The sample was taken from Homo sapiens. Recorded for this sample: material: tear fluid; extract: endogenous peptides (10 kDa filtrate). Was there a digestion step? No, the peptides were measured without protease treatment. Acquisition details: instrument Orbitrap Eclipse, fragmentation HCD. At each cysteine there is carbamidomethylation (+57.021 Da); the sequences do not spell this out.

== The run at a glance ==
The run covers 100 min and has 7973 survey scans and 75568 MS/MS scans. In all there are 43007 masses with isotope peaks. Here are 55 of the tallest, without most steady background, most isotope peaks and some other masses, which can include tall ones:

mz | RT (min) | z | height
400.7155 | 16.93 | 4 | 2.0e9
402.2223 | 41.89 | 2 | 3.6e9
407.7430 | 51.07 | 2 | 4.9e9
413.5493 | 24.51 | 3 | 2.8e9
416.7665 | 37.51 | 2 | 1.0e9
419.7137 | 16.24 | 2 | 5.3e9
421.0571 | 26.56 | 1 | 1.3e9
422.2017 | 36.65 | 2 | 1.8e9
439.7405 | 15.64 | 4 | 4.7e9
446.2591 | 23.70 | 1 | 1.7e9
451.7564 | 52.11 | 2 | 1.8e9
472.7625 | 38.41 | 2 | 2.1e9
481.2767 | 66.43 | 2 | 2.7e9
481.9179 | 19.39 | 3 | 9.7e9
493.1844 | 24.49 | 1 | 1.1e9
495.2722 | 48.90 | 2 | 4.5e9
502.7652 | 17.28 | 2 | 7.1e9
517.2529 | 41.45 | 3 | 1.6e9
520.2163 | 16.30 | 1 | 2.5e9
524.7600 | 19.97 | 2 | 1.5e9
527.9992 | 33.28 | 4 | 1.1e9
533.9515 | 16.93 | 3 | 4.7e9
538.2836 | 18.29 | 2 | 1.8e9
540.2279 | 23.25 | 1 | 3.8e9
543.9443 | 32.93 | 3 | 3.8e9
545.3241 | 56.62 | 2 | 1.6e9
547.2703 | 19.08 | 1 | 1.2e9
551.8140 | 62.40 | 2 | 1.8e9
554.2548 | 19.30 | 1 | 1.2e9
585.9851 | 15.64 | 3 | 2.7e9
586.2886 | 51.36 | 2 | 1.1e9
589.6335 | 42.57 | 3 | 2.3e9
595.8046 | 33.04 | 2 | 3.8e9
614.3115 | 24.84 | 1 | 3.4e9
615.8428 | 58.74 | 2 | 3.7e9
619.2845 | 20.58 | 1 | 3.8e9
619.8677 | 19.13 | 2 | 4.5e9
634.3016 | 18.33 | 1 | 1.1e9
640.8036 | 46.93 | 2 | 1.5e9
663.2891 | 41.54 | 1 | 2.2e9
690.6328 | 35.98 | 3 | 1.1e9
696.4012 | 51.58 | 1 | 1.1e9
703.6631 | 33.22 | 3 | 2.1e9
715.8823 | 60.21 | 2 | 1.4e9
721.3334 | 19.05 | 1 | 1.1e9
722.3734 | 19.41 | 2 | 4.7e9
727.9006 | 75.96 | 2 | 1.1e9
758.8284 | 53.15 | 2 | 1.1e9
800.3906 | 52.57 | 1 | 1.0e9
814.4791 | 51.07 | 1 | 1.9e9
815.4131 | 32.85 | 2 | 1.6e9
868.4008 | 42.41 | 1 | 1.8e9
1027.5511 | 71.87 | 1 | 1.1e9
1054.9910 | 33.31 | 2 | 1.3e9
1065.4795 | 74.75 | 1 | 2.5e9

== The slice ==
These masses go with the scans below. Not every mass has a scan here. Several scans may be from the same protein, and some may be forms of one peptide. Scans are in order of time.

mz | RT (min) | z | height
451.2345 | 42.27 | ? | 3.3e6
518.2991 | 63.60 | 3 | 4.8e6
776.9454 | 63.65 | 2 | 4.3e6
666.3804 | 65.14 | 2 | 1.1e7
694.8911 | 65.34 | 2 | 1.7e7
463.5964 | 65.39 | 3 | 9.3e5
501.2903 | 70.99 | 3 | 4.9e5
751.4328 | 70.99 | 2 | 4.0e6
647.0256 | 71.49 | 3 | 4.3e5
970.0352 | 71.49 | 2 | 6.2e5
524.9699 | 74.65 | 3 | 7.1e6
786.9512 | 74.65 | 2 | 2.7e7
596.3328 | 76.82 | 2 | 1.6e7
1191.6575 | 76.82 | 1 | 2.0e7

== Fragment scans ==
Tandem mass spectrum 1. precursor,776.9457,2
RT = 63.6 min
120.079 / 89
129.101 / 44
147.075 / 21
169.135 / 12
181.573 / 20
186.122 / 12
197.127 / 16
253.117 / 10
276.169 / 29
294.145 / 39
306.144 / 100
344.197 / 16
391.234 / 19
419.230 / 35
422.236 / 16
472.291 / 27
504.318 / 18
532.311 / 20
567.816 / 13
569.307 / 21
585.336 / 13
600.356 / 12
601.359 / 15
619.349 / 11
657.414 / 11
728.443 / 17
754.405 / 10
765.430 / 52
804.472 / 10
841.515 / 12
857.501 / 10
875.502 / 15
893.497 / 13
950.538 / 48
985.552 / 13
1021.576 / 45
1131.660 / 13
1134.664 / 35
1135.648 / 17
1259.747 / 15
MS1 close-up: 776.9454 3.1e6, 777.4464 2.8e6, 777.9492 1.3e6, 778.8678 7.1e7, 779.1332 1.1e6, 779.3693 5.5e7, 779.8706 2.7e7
Assigned peaks: y1 +Q at 147.075 | y2 +F at 294.145 | y3 +K at 422.236 | y4 +F at 569.307 | y6 +PV at 765.430 | y8 +GK at 950.538 | y9 +A at 1021.576 | y10 +L at 1134.664 | b3 +TGF at 306.144 | b4 +L at 419.230 | b5 +L at 532.311 | b11 at 1131.660 | b12 +K at 1259.747 | b6-H2O at 585.336 | a4 at 391.234 | a5 at 504.318 | internal GK at 186.122 | internal PV at 197.127 | internal FK at 276.169 | internal PVF at 344.197 | internal KPVF at 472.291 | Imm-F at 120.079
Sequence: TGFLLAGKPVFKFQ
Confidence: 0.99
Other contenders: none close

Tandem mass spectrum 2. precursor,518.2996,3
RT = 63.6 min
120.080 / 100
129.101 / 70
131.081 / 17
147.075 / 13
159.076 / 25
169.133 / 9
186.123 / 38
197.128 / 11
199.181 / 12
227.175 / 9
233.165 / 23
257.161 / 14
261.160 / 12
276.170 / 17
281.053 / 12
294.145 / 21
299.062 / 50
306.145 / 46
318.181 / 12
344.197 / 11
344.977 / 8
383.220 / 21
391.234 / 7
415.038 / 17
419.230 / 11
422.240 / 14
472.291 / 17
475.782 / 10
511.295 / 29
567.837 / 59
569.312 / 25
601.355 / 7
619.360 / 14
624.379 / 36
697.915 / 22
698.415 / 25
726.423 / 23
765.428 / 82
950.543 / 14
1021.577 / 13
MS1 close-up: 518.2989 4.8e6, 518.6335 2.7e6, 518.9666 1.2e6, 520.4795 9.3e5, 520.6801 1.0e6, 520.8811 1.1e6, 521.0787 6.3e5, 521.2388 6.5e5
The same neutral mass as scan 1, at another charge and at about the same time. Recurring here: scan 1's b4, y1, y2, y3, y4, y6, y8 and y9.
Assigned peaks: y1 +Q at 147.075 | y2 +F at 294.145 | y3 +K at 422.240 | y4 +F at 569.312 | y6 +PV at 765.428 | y6++ at 383.220 | y8 +GK at 950.543 | y8++ at 475.782 | y9 +A at 1021.577 | y9++ at 511.295 | y10++ +L at 567.837 | y11++ +L at 624.379 | y12++ +F at 697.915 | y13++ +G at 726.423 | b2 +TG at 159.076 | b3 +F at 306.145 | b4 +L at 419.230 | a2 at 131.081 | a4 at 391.234 | internal PV-CO at 169.133 | internal GK at 186.123 | internal PV at 197.128 | internal LL-CO at 199.181 | internal LL at 227.175 | internal FL-CO at 233.165 | internal AGK at 257.161 | internal FL at 261.160 | internal FK at 276.170 | internal GFL at 318.181 | internal PVF at 344.197 | internal KPVF at 472.291 | internal PVFKF at 619.360 | Imm-F at 120.080 | y12++ M+1 at 698.415
Sequence: TGFLLAGKPVFKFQ
Confidence: 0.99
Other contenders: none close

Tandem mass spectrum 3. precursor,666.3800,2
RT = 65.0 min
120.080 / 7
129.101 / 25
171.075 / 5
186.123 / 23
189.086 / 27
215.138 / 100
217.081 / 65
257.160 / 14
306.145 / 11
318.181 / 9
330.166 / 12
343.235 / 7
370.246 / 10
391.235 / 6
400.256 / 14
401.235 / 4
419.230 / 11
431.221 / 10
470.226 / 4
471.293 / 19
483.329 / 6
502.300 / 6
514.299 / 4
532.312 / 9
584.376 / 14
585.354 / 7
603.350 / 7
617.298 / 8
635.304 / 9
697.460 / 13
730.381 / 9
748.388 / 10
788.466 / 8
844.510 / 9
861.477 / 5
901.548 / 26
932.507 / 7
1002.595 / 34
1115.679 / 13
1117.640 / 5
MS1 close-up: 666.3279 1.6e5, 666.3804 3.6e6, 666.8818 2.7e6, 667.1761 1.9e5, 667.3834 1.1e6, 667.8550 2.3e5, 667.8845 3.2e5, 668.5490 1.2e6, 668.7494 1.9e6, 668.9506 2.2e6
Assigned peaks: y2 +PV at 215.138 | y3 +K at 343.235 | y4 +G at 400.256 | y5 +A at 471.293 | y6 +L at 584.376 | y7 +L at 697.460 | y9 +GF at 901.548 | y10 +T at 1002.595 | y11 +I at 1115.679 | b2 +SE at 217.081 | b3 +I at 330.166 | b4 +T at 431.221 | b6 +GF at 635.304 | b7 +L at 748.388 | b8 +L at 861.477 | b9 +A at 932.507 | b11 +GK at 1117.640 | b5-H2O at 470.226 | b6-H2O at 617.298 | b7-H2O at 730.381 | a2 at 189.086 | internal GK at 186.123 | internal AGK at 257.160 | internal TGF at 306.145 | internal GFL at 318.181 | internal LAGK at 370.246 | internal ITGF at 419.230 | Imm-F at 120.080
Sequence: SEITGFLLAGKPV
Confidence: 0.99
Other contenders: none close

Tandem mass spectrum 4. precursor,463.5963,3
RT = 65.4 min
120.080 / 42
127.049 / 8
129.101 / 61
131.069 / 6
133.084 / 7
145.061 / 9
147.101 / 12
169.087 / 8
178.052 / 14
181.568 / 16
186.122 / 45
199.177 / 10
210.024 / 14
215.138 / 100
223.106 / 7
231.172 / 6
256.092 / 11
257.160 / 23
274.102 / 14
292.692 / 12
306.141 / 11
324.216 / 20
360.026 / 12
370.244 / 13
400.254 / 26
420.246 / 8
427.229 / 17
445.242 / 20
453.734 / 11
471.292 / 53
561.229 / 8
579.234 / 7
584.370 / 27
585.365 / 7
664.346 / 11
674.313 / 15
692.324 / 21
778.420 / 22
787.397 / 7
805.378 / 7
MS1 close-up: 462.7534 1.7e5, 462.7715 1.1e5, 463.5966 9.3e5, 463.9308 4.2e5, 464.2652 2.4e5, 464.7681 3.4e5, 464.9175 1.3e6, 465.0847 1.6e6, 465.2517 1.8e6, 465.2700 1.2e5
Relative to scan 3, this peptide measures about 57.02 Da heavier. Shared peaks include scan 3's y2, y4, y5 and y6. Shifted by that mass: scan 3's b2 to 274.102 (b3 here), b6 to 692.324 (b7 here).
Assigned peaks: y2 +PV at 215.138 | y4 +GK at 400.254 | y5 +A at 471.292 | y6 +L at 584.370 | y6++ at 292.692 | b2 +GS at 145.061 | b3 +E at 274.102 | b7 at 692.324 | b2-H2O at 127.049 | b3-H2O at 256.092 | b7-H2O at 674.313 | b8-H2O at 787.397 | internal GK at 186.122 | internal AGK at 257.160 | internal LAGK at 370.244 | Imm-F at 120.080
Sequence: GSEITGFLLAGKPV
Confidence: 0.99
Other contenders: none close

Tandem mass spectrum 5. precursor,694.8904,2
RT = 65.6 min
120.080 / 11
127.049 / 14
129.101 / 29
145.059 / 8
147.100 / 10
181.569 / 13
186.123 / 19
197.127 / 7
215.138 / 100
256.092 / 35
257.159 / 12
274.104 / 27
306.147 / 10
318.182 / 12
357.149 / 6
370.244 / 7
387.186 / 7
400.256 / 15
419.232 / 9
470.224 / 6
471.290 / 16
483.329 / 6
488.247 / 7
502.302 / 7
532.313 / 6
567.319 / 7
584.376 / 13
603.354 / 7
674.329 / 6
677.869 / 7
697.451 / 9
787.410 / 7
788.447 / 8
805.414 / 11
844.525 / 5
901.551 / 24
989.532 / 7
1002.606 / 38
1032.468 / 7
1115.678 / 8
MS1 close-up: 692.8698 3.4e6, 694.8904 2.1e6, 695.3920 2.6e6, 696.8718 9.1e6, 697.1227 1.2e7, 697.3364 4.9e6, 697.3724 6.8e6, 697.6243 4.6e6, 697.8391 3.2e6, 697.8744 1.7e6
Same neutral mass as scan 4, in a different charge state and at about the same time. Recurring here: scan 4's b2, b3, y2, y4, y5 and y6.
Assigned peaks: y2 +PV at 215.138 | y4 +GK at 400.256 | y5 +A at 471.290 | y6 +L at 584.376 | y7 +L at 697.451 | y8 +F at 844.525 | y9 +G at 901.551 | y10 +T at 1002.606 | y11 +I at 1115.678 | b2 +GS at 145.059 | b3 +E at 274.104 | b4 +I at 387.186 | b8 at 805.414 | b10 +LA at 989.532 | y2-H2O at 197.127 | b2-H2O at 127.049 | b3-H2O at 256.092 | b5-H2O at 470.224 | b8-H2O at 787.410 | internal GK at 186.123 | internal AGK at 257.159 | internal GFL at 318.182 | internal LAGK at 370.244 | Imm-F at 120.080
Sequence: GSEITGFLLAGKPV
Confidence: 0.99
Other contenders: none close

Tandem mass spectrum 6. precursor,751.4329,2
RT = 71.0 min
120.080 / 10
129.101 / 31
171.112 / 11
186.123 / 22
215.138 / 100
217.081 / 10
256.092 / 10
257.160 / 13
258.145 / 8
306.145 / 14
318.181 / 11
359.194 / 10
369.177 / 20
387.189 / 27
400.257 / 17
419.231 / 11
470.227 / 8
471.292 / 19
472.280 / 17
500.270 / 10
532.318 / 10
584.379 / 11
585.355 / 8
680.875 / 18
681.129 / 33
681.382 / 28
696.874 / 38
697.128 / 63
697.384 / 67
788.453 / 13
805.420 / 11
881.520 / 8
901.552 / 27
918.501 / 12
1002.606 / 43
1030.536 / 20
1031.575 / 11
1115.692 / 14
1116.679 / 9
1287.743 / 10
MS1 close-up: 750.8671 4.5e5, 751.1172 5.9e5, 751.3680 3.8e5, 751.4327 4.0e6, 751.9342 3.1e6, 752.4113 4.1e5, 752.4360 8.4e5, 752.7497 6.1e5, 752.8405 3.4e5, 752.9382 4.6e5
Against scan 4, the neutral mass is about 113.08 Da heavier. Recurring here: scan 4's y2, y4, y5 and y6. Shifted by that mass: that scan's b2 to 258.145 (b3 here), b3 to 387.189 (b4 here), b7 to 805.420 (b8 here).
Assigned peaks: y2 +PV at 215.138 | y4 +GK at 400.257 | y5 +A at 471.292 | y6 +L at 584.379 | y9 +GFL at 901.552 | y10 +T at 1002.606 | y11 +I at 1115.692 | b2 +LG at 171.112 | b3 +S at 258.145 | b4 +E at 387.189 | b5 +I at 500.270 | b8 +TGF at 805.420 | b9 +L at 918.501 | b10 +L at 1031.575 | b13 +AGK at 1287.743 | b4-H2O at 369.177 | a4 at 359.194 | a5 at 472.280 | internal GK at 186.123 | internal SE at 217.081 | internal AGK at 257.160 | internal TGF at 306.145 | internal GFL at 318.181 | internal ITGF at 419.231 | Imm-F at 120.080
Sequence: LGSEITGFLLAGKPV
Confidence: 0.99
Other contenders: none close

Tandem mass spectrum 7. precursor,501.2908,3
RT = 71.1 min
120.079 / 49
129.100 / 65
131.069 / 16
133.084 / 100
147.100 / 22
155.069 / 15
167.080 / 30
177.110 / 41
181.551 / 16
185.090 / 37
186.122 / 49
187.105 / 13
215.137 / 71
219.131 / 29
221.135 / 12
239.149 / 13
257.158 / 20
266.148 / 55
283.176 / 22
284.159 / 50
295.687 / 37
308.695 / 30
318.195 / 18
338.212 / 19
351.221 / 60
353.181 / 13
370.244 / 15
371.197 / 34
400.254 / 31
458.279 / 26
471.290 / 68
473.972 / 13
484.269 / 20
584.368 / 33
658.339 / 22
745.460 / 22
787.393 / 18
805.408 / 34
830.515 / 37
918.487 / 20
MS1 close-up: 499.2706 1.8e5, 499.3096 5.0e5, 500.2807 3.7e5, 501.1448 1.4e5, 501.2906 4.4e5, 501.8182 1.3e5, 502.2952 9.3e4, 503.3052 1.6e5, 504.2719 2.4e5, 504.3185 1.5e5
The same neutral mass as scan 6, in a different charge state and at about the same time. Recurring here: scan 6's b8, b9, y2, y4, y5 and y6.
Assigned peaks: y2 +PV at 215.137 | y4 +GK at 400.254 | y5 +A at 471.290 | y6 +L at 584.368 | b7 at 658.339 | b8 +F at 805.408 | b9 +L at 918.487 | b8-H2O at 787.393 | internal AGK at 257.158 | internal GKP at 283.176 | internal LAGK at 370.244 | Imm-F at 120.079
Sequence: LGSEITGFLLAGKPV
Confidence: 0.90
Other contenders: none close

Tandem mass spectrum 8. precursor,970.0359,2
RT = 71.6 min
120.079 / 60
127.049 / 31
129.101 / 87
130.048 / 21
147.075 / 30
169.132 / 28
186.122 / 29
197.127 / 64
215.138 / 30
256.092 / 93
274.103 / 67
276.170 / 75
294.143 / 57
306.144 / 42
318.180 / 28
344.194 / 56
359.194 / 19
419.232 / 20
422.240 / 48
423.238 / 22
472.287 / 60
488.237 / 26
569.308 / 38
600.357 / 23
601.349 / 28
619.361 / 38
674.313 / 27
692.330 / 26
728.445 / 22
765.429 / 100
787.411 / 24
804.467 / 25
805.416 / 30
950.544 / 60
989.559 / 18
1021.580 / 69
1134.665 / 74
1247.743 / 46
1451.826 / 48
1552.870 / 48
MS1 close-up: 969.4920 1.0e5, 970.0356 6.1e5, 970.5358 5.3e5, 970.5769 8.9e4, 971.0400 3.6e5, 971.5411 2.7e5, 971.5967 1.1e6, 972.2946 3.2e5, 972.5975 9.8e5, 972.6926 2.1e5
Compared with scan 2, this peptide measures about 386.18 Da heavier. Shared peaks include that scan's y1, y2, y3, y4, y6, y8 and y9. Shifted by that mass: that scan's b3 to 692.330 (b7 here), b4 to 805.416 (b8 here).
Assigned peaks: y1 +Q at 147.075 | y2 +F at 294.143 | y3 +K at 422.240 | y4 +F at 569.308 | y6 +PV at 765.429 | y8 +GK at 950.544 | y9 +A at 1021.580 | y10 +L at 1134.665 | y11 +L at 1247.743 | y13 +GF at 1451.826 | y14 +T at 1552.870 | b3 +GSE at 274.103 | b5 +IT at 488.237 | b7 +GF at 692.330 | b8 +L at 805.416 | y1-NH3 at 130.048 | b2-H2O at 127.049 | b3-H2O at 256.092 | b7-H2O at 674.313 | b8-H2O at 787.411 | internal PV-CO at 169.132 | internal GK at 186.122 | internal PV at 197.127 | internal IT at 215.138 | internal FK at 276.170 | internal TGF at 306.144 | internal GFL at 318.180 | internal PVF at 344.194 | internal ITGF at 419.232 | internal FKF at 423.238 | internal KPVF at 472.287 | internal PVFKF at 619.361 | Imm-F at 120.079
Sequence: GSEITGFLLAGKPVFKFQ
Confidence: 0.99
Other contenders: none close

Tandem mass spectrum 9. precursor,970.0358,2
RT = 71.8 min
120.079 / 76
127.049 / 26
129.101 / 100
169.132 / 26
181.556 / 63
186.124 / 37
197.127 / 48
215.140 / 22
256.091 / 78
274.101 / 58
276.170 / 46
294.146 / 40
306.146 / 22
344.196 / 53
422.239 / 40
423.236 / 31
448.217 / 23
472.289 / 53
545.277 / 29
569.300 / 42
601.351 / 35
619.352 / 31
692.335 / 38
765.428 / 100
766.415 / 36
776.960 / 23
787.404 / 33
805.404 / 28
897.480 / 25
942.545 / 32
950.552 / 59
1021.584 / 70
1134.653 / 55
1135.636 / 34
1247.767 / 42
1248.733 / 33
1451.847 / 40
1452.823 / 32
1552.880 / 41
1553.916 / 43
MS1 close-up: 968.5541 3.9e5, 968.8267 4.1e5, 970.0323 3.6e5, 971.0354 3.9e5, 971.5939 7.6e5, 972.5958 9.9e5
Same precursor as scan 8 and at about the same time. The peaks in common include that scan's y4, y6, y8, y9, y10, y11, y13 and y14.
Assigned peaks: y2 +FQ at 294.146 | y3 +K at 422.239 | y4 +F at 569.300 | y6 +PV at 765.428 | y8 +GK at 950.552 | y9 +A at 1021.584 | y10 +L at 1134.653 | y11 +L at 1247.767 | y13 +GF at 1451.847 | y14 +T at 1552.880 | y14++ at 776.960 | b3 +GSE at 274.101 | b7 at 692.335 | b8 +L at 805.404 | b2-H2O at 127.049 | b3-H2O at 256.091 | b8-H2O at 787.404 | internal PV-CO at 169.132 | internal GK at 186.124 | internal PV at 197.127 | internal IT at 215.140 | internal FK at 276.170 | internal TGF at 306.146 | internal PVF at 344.196 | internal FKF at 423.236 | internal KPVF at 472.289 | Imm-F at 120.079
Sequence: GSEITGFLLAGKPVFKFQ
Confidence: 0.99
Other contenders: none close

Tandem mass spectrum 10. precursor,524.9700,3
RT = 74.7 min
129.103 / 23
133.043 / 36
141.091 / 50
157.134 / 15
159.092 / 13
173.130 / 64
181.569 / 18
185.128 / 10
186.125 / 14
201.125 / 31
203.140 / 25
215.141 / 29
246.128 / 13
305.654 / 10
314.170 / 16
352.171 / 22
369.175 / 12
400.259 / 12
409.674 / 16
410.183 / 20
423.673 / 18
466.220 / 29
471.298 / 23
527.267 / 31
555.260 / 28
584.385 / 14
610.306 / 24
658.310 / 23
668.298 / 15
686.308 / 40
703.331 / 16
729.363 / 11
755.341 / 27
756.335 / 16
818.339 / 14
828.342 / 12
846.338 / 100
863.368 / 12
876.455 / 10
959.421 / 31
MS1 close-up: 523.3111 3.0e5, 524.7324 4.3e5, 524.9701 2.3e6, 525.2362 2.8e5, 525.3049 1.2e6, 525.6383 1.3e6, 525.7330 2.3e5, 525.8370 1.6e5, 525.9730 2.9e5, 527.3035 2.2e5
Relative to scan 6, this peptide measures about 71.04 Da heavier. Shared peaks include scan 6's y2, y4, y5 and y6. Shifted by that mass: scan 6's b8 to 876.455 (b9 here).
Assigned peaks: y2 +PV at 215.141 | y4 +GK at 400.259 | y5 +A at 471.298 | y6 +L at 584.385 | b2 +AL at 185.128 | b9 at 876.455 | a2 at 157.134
Sequence: ALGSEITGFLLAGKPV
Confidence: 0.90
Other contenders: none close

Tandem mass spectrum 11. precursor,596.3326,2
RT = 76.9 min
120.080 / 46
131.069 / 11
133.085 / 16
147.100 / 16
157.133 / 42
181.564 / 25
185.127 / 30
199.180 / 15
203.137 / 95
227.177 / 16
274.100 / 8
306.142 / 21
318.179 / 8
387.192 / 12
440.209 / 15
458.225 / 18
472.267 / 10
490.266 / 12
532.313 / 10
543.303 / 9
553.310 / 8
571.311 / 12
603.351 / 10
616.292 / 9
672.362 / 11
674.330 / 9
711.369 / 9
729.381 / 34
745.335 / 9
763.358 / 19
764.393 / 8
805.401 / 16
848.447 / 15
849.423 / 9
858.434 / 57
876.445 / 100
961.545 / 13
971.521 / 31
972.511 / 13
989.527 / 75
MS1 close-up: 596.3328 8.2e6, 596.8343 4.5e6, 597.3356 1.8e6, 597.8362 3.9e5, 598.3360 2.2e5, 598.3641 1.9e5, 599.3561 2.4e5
Assigned peaks: y2 +LA at 203.137 | b2 +AL at 185.127 | b5 +GSE at 458.225 | b6 +I at 571.311 | b7 +T at 672.362 | b8 +G at 729.381 | b9 +F at 876.445 | b10 +L at 989.527 | y6-H2O at 603.351 | b5-H2O at 440.209 | b8-H2O at 711.369 | b9-H2O at 858.434 | b10-H2O at 971.521 | a2 at 157.133 | a9 at 848.447 | internal LL-CO at 199.180 | internal LL at 227.177 | internal TGF at 306.142 | internal GFL at 318.179 | Imm-F at 120.080
Sequence: ALGSEITGFLLA
Confidence: 0.99
Other contenders: none close

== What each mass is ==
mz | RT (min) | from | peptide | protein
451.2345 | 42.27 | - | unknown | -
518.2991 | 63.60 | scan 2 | TGFLLAGKPVFKFQ | SCGB1D1
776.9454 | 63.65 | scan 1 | TGFLLAGKPVFKFQ | SCGB1D1
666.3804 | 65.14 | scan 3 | SEITGFLLAGKPV | SCGB1D1
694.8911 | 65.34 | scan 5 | GSEITGFLLAGKPV | SCGB1D1
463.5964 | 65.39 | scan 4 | GSEITGFLLAGKPV | SCGB1D1
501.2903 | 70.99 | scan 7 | LGSEITGFLLAGKPV | SCGB1D1
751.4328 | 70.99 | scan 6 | LGSEITGFLLAGKPV | SCGB1D1
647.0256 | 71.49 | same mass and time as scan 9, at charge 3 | GSEITGFLLAGKPVFKFQ | SCGB1D1
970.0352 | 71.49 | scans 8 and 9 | GSEITGFLLAGKPVFKFQ | SCGB1D1
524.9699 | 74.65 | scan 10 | ALGSEITGFLLAGKPV | SCGB1D1
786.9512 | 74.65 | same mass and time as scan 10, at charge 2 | ALGSEITGFLLAGKPV | SCGB1D1
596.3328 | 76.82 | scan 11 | ALGSEITGFLLA | SCGB1D1
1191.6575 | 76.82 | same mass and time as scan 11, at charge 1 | ALGSEITGFLLA | SCGB1D1

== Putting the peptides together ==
- Scans 1, 2, 3, 4, 5, 6, 7, 8, 9, 10 and 11: 7 peptides of Secretoglobin family 1D member 1 (SCGB1D1, O95968). These scans cover residues 26-45 of its 90 residues.